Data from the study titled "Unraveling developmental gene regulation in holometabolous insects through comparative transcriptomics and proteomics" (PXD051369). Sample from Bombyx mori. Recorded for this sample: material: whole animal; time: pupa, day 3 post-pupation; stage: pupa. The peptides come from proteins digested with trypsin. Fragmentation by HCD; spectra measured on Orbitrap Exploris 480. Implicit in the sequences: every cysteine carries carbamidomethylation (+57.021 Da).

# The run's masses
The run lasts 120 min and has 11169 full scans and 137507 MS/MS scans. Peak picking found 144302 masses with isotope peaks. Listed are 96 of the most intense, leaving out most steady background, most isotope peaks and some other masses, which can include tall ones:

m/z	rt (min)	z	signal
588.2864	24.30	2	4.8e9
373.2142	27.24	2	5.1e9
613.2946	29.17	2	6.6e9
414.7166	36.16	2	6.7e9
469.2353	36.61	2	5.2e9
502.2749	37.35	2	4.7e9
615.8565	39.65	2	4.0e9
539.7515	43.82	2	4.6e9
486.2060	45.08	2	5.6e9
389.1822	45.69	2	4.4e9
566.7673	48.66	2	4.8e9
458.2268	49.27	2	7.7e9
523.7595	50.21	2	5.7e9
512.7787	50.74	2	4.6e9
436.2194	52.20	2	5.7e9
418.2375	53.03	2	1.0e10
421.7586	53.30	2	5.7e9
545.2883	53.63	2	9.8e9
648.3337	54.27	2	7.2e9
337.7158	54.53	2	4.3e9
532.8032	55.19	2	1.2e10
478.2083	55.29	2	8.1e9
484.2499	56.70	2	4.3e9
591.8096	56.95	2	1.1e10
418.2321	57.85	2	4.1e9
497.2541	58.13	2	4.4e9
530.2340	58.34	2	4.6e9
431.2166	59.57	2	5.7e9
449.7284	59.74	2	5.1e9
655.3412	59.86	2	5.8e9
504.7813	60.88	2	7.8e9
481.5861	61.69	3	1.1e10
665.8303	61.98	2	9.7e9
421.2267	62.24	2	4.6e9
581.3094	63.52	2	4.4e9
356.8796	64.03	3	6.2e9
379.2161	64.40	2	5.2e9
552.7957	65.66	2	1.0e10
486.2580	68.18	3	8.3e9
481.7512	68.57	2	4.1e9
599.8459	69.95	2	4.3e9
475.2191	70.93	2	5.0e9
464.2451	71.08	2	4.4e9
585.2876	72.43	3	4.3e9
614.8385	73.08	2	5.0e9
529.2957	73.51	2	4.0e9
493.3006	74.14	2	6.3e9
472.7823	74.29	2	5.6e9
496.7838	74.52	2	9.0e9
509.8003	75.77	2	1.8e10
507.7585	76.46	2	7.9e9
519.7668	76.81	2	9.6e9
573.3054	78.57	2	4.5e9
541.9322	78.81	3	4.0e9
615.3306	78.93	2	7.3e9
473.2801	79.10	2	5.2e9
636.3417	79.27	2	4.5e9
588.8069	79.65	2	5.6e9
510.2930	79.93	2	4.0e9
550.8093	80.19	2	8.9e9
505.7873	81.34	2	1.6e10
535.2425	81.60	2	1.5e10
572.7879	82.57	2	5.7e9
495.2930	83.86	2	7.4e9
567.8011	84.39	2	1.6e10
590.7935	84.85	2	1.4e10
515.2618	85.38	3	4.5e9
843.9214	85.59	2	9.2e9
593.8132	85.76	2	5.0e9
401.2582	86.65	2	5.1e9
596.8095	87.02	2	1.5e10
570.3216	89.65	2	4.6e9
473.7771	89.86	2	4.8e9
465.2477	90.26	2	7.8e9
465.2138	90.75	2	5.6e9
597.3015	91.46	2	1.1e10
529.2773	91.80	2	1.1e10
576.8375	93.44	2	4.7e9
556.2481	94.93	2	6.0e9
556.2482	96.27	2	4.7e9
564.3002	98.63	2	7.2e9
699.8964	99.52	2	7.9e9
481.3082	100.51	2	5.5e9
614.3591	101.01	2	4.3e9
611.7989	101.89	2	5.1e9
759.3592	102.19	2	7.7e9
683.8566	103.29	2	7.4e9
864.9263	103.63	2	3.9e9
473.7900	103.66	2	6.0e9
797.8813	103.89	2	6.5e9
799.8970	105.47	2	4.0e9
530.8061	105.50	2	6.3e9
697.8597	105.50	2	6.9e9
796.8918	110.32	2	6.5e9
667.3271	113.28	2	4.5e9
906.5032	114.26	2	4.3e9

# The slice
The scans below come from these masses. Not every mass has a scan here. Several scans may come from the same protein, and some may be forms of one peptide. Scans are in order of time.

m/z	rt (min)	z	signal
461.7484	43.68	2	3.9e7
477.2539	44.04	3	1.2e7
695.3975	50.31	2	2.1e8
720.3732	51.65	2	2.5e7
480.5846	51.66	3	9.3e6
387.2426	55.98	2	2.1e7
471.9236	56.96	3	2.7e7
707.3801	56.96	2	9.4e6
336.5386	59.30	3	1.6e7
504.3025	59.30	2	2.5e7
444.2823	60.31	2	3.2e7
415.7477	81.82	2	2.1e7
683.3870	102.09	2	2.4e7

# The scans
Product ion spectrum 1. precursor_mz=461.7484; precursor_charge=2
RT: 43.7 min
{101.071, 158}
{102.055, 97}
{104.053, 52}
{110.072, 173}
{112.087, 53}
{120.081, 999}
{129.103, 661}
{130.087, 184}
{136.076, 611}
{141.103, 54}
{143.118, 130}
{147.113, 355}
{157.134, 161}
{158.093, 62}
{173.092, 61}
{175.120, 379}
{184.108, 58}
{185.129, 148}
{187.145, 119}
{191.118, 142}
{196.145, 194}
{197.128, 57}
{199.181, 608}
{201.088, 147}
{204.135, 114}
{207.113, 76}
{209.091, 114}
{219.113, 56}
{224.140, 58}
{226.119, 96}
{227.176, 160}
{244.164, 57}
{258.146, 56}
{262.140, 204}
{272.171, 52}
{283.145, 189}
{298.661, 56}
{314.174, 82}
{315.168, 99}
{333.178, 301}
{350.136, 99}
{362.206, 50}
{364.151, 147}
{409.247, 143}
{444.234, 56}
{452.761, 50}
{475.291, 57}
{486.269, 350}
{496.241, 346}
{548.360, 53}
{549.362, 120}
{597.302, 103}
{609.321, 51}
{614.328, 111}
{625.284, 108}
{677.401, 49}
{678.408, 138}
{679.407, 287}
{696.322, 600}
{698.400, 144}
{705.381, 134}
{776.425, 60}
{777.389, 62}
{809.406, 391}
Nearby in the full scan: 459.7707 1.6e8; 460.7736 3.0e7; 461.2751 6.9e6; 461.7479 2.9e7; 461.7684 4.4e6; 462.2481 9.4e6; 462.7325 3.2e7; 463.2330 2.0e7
Assignments: 147.11 (y1 +K), 262.14 (y2 +D), 333.18 (y3 +A), 496.24 (y4 +Y), 625.28 (y5 +E), 696.32 (y6 +A), 809.41 (y7 +L), 227.18 (b2 +IL), 129.10 (y1-H2O), 130.09 (y1-NH3), 315.17 (y3-H2O), 409.25 (b4-H2O), 199.18 (a2), 314.17 (internal LAE), 350.14 (internal YAD), 364.15 (internal AEY), 102.06 (immonium E), 136.08 (immonium Y)
Proposed peptides: {"ILAEYADK": 0.99}

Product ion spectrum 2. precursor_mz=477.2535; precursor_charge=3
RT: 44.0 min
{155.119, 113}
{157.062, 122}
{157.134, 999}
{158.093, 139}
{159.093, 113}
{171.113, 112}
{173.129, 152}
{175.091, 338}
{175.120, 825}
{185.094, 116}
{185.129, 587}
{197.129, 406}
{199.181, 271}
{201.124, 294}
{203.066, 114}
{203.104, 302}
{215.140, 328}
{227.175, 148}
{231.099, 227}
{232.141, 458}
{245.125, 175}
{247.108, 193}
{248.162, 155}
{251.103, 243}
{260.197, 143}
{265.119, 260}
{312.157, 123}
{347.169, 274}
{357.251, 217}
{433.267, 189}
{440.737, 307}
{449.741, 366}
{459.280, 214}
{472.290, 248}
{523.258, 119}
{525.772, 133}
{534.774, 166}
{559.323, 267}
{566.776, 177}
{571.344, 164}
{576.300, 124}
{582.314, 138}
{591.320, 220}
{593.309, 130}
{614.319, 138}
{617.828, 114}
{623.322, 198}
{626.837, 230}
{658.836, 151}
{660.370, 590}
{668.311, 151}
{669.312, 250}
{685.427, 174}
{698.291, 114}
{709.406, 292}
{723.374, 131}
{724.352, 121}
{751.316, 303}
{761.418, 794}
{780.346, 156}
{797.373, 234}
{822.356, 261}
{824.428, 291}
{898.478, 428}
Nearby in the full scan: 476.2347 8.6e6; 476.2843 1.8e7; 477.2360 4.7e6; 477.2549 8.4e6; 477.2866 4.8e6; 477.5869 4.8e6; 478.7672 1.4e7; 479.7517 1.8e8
Assignments: 175.12 (y1 +R), 472.29 (y4 +PTV), 559.32 (y5 +S), 660.37 (y6 +T), 761.42 (y7 +T), 898.48 (y8 +H), 449.74 (y8++), 523.26 (y9++ +M[+15.9949]), 566.78 (y10++ +S), 623.32 (y11++ +L), 658.84 (y12++ +A), 185.13 (b2 +LA), 158.09 (y1-NH3), 440.74 (y8-H2O++), 534.77 (y10-CH4SO++), 591.32 (y11-CH4SO++), 614.32 (y11-H2O++), 626.84 (y12-CH4SO++), 157.13 (a2)
Proposed peptides: {"LALSM[+15.9949]HTTSPTVR": 0.99}

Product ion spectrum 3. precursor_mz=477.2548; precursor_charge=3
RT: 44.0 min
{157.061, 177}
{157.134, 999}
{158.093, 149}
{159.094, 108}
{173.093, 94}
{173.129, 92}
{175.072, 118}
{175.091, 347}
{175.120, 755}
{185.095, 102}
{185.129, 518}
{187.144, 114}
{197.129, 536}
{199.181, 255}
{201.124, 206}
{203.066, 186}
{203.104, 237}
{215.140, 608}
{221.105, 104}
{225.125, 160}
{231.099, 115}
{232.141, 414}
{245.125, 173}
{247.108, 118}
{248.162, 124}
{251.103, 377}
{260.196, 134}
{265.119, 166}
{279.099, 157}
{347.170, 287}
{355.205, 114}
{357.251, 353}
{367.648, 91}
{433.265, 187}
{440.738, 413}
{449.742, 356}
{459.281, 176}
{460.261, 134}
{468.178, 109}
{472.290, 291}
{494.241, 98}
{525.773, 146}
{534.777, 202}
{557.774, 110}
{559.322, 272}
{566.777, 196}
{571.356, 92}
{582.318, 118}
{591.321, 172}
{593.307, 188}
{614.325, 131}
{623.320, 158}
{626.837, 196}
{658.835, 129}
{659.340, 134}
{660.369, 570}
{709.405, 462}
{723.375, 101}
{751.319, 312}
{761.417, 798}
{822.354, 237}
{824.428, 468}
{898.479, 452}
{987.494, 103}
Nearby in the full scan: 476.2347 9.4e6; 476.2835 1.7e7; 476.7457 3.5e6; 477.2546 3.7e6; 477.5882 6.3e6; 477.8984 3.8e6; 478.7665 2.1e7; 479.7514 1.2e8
Same precursor as scan 2 and at about the same time. Shared peaks include scan 2's y5, y6, y7, y8, y8++, y10++, y11++ and y12++.
Assignments: 175.12 (y1 +R), 472.29 (y4 +PTV), 559.32 (y5 +S), 660.37 (y6 +T), 761.42 (y7 +T), 898.48 (y8 +H), 449.74 (y8++), 566.78 (y10++ +SM[+15.9949]), 623.32 (y11++ +L), 658.84 (y12++ +A), 185.13 (b2 +LA), 158.09 (y1-NH3), 440.74 (y8-H2O++), 534.78 (y10-CH4SO++), 557.77 (y10-H2O++), 591.32 (y11-CH4SO++), 626.84 (y12-CH4SO++), 157.13 (a2), 659.34 (y12++ 13C)
Proposed peptides: {"LALSM[+15.9949]HTTSPTVR": 0.99}
Likely co-fragmented peptide: ELSDYDGGTHPLK, charge 3, m/z 477.90; its peaks: 260.20 (y2), 357.25 (y3), 709.41 (y7), 824.43 (y8), 987.49 (y9)

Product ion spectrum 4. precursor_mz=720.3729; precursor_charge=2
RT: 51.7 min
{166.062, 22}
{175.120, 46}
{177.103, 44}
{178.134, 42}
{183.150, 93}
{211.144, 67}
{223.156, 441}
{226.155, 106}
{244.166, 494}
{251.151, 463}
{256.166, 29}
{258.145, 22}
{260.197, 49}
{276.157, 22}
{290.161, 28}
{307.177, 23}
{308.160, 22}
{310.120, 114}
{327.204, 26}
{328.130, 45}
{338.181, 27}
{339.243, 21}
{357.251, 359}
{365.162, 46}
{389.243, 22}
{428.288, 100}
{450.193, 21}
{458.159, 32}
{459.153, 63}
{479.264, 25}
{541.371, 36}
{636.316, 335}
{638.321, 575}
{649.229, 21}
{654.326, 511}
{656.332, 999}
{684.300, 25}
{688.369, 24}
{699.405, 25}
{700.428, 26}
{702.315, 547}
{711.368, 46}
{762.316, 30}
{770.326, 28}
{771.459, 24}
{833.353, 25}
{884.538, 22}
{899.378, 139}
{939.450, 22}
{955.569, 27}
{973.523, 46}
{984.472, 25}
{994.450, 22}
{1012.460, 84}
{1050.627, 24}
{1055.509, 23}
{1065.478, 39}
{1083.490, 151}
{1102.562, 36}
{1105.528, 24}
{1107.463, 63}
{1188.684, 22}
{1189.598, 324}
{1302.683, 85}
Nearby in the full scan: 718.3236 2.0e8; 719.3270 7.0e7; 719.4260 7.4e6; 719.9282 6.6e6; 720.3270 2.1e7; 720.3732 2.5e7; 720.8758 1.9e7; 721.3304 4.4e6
Assignments: 260.20 (y2 +LK), 357.25 (y3 +P), 428.29 (y4 +A), 541.37 (y5 +L), 973.52 (y9), 1102.56 (y10 +E), 1189.60 (y11 +S), 1302.68 (y12 +L), 251.15 (b2 +HL), 338.18 (b3 +S), 770.33 (b7), 899.38 (b8 +E), 450.19 (b8++), 1012.46 (b9 +L), 1083.49 (b10 +A), 994.45 (b9-H2O), 1065.48 (b10-H2O), 638.32 (b12-H2O++), 223.16 (a2), 984.47 (a9), 1055.51 (a10), 711.37 (prec-H2O++), 183.15 (internal PL-CO), 211.14 (internal PL)
Proposed peptides: {"HLSESSEELAPLK": 0.99}

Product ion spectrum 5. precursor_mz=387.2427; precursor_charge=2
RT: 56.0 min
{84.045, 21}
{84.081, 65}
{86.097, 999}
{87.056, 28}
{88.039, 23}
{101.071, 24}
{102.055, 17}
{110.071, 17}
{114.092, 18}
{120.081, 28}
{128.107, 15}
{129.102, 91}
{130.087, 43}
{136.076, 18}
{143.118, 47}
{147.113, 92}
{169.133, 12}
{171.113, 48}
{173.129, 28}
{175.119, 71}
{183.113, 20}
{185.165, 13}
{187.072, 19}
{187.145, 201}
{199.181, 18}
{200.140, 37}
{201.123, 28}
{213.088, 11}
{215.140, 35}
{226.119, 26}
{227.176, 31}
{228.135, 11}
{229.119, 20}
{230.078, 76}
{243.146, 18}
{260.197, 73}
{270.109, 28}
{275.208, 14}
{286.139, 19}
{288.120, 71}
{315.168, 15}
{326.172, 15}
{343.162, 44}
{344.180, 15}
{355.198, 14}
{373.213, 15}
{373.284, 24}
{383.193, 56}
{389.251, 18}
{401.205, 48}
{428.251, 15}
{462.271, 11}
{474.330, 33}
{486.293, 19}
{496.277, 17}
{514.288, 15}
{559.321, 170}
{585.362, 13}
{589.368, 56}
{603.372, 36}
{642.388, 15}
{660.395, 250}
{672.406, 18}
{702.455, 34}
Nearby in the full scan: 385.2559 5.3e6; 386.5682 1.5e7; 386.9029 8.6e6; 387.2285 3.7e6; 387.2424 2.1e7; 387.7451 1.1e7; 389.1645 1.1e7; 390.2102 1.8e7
Assignments: 147.11 (y1 +K), 260.20 (y2 +L), 373.28 (y3 +L), 474.33 (y4 +T), 603.37 (y5 +E), 660.40 (y6 +G), 171.11 (b2 +LG), 401.21 (b4 +ET), 514.29 (b5 +L), 129.10 (y1-H2O), 130.09 (y1-NH3), 585.36 (y5-H2O), 642.39 (y6-H2O), 383.19 (b4-H2O), 496.28 (b5-H2O), 143.12 (a2), 486.29 (a5), 187.07 (internal GE), 187.15 (internal TL-CO), 199.18 (internal LL-CO), 215.14 (internal TL), 227.18 (internal LL), 270.11 (internal GET-H2O), 288.12 (internal GET), 326.17 (internal ETL-H2O), 344.18 (internal ETL), 84.05 (immonium E-H2O), 84.08 (immonium K-NH3), 86.10 (immonium L/I), 102.06 (immonium E)
Proposed peptides: {"LGETLLK": 0.99}
Likely co-fragmented peptide: LDNIISLNKK, charge 3, m/z 386.57; its peaks: 229.12 (b2), 275.21 (y2), 343.16 (b3), 389.25 (y3), 589.37 (y5), 702.46 (y6)

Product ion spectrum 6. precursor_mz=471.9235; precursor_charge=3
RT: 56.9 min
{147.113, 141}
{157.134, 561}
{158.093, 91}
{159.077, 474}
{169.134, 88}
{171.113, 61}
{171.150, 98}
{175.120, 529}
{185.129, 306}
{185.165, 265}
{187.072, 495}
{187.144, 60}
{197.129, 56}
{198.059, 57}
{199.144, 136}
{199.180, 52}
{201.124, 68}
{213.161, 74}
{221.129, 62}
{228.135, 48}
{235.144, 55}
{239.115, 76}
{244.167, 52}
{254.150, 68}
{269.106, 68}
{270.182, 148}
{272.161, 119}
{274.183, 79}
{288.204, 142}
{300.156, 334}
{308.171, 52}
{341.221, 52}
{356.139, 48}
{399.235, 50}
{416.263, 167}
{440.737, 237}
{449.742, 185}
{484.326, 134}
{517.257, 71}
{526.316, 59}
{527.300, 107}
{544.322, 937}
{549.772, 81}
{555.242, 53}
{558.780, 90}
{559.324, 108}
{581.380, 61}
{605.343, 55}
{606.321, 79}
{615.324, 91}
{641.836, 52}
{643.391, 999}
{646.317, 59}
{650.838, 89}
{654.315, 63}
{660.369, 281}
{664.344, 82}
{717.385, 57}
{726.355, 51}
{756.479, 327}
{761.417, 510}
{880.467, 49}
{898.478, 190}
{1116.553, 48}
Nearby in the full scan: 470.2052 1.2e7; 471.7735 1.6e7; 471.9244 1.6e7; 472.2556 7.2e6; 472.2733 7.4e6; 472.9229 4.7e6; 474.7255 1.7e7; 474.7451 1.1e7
Relative to scan 2, the neutral mass is about 15.99 Da lighter. Shared peaks include that scan's b2, y1, y5, y6, y7, y8 and y8++. Moved by the same mass, divided by the ion's charge: that scan's y10++ to 558.78, y11++ to 615.32, y12++ to 650.84.
Assignments: 175.12 (y1 +R), 559.32 (y5), 660.37 (y6 +T), 761.42 (y7 +T), 898.48 (y8 +H), 449.74 (y8++), 1116.55 (y10 +SM), 558.78 (y10++), 615.32 (y11++ +L), 650.84 (y12++ +A), 185.13 (b2 +LA), 158.09 (y1-NH3), 228.14 (y4-NH3++), 880.47 (y8-H2O), 440.74 (y8-H2O++), 549.77 (y10-H2O++), 606.32 (y11-H2O++), 641.84 (y12-H2O++), 157.13 (a2), 254.15 (internal ALS-H2O), 272.16 (internal ALS), 356.14 (internal SMH)
Proposed peptides: {"LALSMHTTSPTVR": 0.99}
Likely co-fragmented peptide: DALVQQLR, charge 2, m/z 471.77; its peaks: 187.07 (b2), 288.20 (y2), 300.16 (b3), 416.26 (y3), 544.32 (y4), 643.39 (y5), 756.48 (y6)

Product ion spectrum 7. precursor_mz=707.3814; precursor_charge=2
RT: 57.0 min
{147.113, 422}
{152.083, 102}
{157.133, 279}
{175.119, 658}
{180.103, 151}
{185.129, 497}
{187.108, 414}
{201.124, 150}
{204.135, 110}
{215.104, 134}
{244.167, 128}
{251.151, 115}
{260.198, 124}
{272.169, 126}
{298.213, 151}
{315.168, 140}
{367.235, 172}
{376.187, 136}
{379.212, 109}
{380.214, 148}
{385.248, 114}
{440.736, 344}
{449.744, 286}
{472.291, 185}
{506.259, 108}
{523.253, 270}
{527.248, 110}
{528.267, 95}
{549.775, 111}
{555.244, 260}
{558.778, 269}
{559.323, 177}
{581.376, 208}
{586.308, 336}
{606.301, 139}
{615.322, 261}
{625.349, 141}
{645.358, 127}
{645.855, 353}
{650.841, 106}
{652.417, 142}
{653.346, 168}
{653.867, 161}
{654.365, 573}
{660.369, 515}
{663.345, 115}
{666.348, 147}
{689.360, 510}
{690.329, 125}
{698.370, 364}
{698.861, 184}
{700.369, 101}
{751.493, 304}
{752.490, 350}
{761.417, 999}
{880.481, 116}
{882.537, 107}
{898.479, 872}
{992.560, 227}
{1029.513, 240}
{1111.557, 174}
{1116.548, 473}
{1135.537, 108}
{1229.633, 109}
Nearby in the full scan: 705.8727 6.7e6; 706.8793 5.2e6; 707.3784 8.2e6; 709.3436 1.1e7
The same neutral mass as scan 6, at another charge and at about the same time. The peaks in common include scan 6's y6, y7, y8, y8++, y10, y10++, y11++ and y12++.
Assignments: 175.12 (y1 +R), 472.29 (y4 +PTV), 559.32 (y5 +S), 660.37 (y6 +T), 761.42 (y7 +T), 898.48 (y8 +H), 449.74 (y8++), 1029.51 (y9 +M), 1116.55 (y10 +S), 558.78 (y10++), 1229.63 (y11 +L), 615.32 (y11++), 650.84 (y12++ +A), 185.13 (b2 +LA), 298.21 (b3 +L), 385.25 (b4 +S), 653.35 (b6 +MH), 440.74 (y8-H2O++), 506.26 (y9-H2O++), 549.78 (y10-H2O++), 367.24 (b4-H2O), 157.13 (a2), 625.35 (a6), 698.37 (prec-H2O++), 201.12 (internal LS)
Proposed peptides: {"LALSMHTTSPTVR": 0.99}

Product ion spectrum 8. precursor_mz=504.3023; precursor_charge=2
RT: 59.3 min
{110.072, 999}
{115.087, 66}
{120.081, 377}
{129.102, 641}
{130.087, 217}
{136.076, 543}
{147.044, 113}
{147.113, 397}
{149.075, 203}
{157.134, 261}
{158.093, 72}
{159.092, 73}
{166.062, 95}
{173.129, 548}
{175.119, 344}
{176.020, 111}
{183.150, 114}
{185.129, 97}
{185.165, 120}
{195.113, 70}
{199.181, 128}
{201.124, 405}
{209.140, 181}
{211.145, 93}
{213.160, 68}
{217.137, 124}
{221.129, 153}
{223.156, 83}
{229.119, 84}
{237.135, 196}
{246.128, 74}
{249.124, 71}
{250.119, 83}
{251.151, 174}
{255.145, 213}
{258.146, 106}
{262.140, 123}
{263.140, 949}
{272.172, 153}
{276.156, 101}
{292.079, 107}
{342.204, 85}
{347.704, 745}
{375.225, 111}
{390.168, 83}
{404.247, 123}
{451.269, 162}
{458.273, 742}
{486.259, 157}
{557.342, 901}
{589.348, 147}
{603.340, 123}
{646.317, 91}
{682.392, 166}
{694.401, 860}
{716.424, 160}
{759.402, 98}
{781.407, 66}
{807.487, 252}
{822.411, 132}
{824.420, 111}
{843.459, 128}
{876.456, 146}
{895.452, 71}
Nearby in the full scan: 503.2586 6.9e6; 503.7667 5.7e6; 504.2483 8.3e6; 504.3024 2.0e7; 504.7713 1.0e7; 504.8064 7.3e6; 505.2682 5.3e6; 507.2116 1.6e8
Assignments: 175.12 (y1 +R), 272.17 (y2 +P), 458.27 (y4 +SV), 557.34 (y5 +V), 694.40 (y6 +H), 347.70 (y6++), 807.49 (y7 +I), 404.25 (y7++), 201.12 (b2 +SL), 451.27 (b4 +IH), 158.09 (y1-NH3), 255.15 (y2-NH3), 221.13 (y4-NH3++), 173.13 (a2), 209.14 (internal HV-CO), 223.16 (internal IH-CO), 237.14 (internal HV), 251.15 (internal IH), 110.07 (immonium H)
Proposed peptides: {"SLIHVSVPR": 0.99}

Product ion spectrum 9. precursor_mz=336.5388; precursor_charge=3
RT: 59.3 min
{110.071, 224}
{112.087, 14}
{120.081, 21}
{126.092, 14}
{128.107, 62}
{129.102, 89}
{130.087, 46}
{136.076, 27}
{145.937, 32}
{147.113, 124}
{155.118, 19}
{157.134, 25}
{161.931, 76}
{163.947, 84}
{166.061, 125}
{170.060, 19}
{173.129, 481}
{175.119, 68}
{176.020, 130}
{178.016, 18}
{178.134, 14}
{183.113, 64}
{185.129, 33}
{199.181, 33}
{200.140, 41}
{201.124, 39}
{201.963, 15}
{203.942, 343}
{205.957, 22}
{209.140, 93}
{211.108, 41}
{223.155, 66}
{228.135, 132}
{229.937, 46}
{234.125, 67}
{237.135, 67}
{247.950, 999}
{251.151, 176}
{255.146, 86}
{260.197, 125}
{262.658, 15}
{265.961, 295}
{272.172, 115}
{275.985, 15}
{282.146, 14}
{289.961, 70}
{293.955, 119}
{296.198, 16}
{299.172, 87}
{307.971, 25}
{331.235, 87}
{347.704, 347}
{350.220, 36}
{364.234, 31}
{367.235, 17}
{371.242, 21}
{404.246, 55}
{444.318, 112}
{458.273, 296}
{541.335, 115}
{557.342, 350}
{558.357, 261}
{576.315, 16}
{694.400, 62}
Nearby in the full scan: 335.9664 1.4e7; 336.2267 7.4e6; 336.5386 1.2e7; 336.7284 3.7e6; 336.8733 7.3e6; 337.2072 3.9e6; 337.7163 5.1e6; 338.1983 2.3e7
The same neutral mass as scan 8, at another charge and at about the same time. Shared peaks include scan 8's b2, y1, y2, y4, y5, y6, y6++ and y7++.
Assignments: 175.12 (y1 +R), 272.17 (y2 +P), 371.24 (y3 +V), 458.27 (y4 +S), 557.34 (y5 +V), 694.40 (y6 +H), 347.70 (y6++), 404.25 (y7++ +I), 201.12 (b2 +SL), 255.15 (y2-NH3), 183.11 (b2-H2O), 296.20 (b3-H2O), 173.13 (a2), 350.22 (internal IHV), 364.23 (internal LIH), 110.07 (immonium H), 112.09 (immonium R-NH3)
Proposed peptides: {"SLIHVSVPR": 0.99}

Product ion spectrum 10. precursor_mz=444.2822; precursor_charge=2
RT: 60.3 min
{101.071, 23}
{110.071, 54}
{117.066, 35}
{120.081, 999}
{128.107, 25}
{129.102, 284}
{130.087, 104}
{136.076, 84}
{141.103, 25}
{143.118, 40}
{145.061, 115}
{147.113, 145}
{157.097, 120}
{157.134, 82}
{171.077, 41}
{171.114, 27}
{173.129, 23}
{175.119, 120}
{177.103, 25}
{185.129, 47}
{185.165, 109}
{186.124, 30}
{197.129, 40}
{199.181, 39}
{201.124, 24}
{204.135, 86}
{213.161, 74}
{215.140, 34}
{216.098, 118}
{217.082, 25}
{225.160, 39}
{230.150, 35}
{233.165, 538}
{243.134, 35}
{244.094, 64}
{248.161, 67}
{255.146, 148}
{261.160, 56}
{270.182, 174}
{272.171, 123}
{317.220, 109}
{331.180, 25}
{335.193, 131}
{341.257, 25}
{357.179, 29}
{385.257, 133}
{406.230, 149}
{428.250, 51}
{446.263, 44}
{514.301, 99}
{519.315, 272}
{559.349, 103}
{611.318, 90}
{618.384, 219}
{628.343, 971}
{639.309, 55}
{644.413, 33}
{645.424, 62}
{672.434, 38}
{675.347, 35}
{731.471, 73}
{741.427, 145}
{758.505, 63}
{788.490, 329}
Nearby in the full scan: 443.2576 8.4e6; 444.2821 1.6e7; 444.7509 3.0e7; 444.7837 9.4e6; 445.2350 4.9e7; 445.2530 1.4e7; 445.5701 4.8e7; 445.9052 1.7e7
Assignments: 147.11 (y1 +K), 248.16 (y2 +T), 335.19 (y3 +S), 406.23 (y4 +A), 519.32 (y5 +L), 618.38 (y6 +V), 731.47 (y7 +L), 788.49 (y8 +G), 157.10 (b2 +VG), 270.18 (b3 +L), 130.09 (y1-NH3), 230.15 (y2-H2O), 129.10 (a2)
Proposed peptides: {"VGLVLASTK": 0.99}

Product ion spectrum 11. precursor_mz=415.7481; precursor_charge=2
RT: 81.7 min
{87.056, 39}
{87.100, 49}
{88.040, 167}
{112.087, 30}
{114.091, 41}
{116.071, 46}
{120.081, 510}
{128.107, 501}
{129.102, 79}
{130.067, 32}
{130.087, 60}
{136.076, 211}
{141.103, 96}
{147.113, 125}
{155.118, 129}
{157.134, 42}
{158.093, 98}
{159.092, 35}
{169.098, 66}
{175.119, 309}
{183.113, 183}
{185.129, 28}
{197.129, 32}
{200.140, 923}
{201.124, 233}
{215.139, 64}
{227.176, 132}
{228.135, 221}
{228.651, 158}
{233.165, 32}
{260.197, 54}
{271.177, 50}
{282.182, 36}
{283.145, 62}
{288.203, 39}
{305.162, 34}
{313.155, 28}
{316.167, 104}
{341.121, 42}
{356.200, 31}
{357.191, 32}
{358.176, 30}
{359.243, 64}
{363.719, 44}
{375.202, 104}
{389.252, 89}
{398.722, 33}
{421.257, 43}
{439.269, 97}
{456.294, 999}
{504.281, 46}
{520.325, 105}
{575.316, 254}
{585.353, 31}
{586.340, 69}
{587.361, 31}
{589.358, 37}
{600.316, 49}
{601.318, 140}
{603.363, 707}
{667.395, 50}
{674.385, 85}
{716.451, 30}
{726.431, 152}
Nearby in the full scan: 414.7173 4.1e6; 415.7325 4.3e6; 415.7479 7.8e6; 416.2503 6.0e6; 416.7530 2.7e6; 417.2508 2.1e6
Assignments: 175.12 (y1 +R), 288.20 (y2 +L), 359.24 (y3 +A), 456.29 (y4 +P), 228.65 (y4++), 603.36 (y5 +F), 716.45 (y6 +L), 228.14 (b2 +NL), 375.20 (b3 +F), 158.09 (y1-NH3), 271.18 (y2-NH3), 439.27 (y4-NH3), 586.34 (y5-NH3), 357.19 (b3-H2O), 358.18 (b3-NH3), 87.06 (a1), 200.14 (a2), 141.10 (internal PA-CO), 157.13 (internal AL-CO), 169.10 (internal PA), 185.13 (internal AL), 282.18 (internal PAL), 316.17 (internal FPA), 112.09 (immonium R-NH3), 120.08 (immonium F)
Proposed peptides: {"NLFPALR": 0.99}

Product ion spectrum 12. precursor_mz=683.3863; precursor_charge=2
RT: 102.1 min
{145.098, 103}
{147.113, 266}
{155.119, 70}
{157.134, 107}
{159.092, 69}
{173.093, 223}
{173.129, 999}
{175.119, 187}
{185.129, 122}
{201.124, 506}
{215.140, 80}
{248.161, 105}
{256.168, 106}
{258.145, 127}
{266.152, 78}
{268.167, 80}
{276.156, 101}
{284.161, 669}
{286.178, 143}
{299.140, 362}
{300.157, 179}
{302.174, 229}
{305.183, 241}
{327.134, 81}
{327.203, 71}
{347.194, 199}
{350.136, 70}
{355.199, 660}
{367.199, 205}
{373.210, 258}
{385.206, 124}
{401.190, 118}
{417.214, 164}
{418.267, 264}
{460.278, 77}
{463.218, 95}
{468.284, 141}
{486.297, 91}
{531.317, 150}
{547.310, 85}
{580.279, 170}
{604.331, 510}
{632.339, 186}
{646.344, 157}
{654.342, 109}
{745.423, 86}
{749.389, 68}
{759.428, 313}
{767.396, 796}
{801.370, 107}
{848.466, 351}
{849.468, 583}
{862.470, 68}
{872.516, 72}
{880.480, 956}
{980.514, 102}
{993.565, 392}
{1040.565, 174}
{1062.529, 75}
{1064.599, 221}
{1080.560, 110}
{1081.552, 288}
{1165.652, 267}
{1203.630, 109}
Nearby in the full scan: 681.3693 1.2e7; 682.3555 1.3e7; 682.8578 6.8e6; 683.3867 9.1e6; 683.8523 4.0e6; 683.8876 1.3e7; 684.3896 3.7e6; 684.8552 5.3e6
Assignments: 147.11 (y1 +K), 248.16 (y2 +T), 305.18 (y3 +G), 418.27 (y4 +L), 547.31 (y5 +E), 604.33 (y6 +G), 767.40 (y7 +Y), 880.48 (y8 +L), 993.57 (y9 +I), 1064.60 (y10 +A), 1165.65 (y11 +T), 201.12 (b2 +SI), 302.17 (b3 +T), 373.21 (b4 +A), 486.30 (b5 +I), 749.39 (y7-H2O), 862.47 (y8-H2O), 284.16 (b3-H2O), 355.20 (b4-H2O), 468.28 (b5-H2O), 173.13 (a2), 145.10 (internal TA-CO), 157.13 (internal AI-CO), 173.09 (internal TA), 185.13 (internal AI), 215.14 (internal IT), 268.17 (internal ITA-H2O), 286.18 (internal ITA), 300.16 (internal GEL), 350.14 (internal YGE), 463.22 (internal LYGE)
Proposed peptides: {"SITAILYGELGTK": 0.99}

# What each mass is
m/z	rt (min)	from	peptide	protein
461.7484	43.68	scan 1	ILAEYADK	UDP-glucose:glycoprotein glucosyltransferase (A0A8R2R505)
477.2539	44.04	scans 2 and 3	LALSM[+15.9949]HTTSPTVR	UDP-glucose:glycoprotein glucosyltransferase (A0A8R2R505)
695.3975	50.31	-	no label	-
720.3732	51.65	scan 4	HLSESSEELAPLK	UDP-glucose:glycoprotein glucosyltransferase (A0A8R2R505)
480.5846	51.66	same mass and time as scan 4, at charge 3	HLSESSEELAPLK	UDP-glucose:glycoprotein glucosyltransferase (A0A8R2R505)
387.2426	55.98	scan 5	LGETLLK	UDP-glucose:glycoprotein glucosyltransferase (A0A8R2R505)
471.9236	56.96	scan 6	LALSMHTTSPTVR	UDP-glucose:glycoprotein glucosyltransferase (A0A8R2R505)
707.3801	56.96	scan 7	LALSMHTTSPTVR	UDP-glucose:glycoprotein glucosyltransferase (A0A8R2R505)
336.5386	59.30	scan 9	SLIHVSVPR	UDP-glucose:glycoprotein glucosyltransferase (A0A8R2R505)
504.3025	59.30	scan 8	SLIHVSVPR	UDP-glucose:glycoprotein glucosyltransferase (A0A8R2R505)
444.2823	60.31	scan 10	VGLVLASTK	UDP-glucose:glycoprotein glucosyltransferase (A0A8R2R505)
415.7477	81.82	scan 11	NLFPALR	UDP-glucose:glycoprotein glucosyltransferase (A0A8R2R505)
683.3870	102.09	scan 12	SITAILYGELGTK	UDP-glucose:glycoprotein glucosyltransferase (A0A8R2R505)

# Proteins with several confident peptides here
- Scans 1, 2, 3, 4, 5, 6, 7, 8, 9, 10, 11 and 12: 8 peptides of UDP-glucose:glycoprotein glucosyltransferase (A0A8R2R505). These scans cover residues 112-124, 190-202, 210-217, 294-300, 309-321, 364-372, 523-529 and 536-544 of its 1567 residues.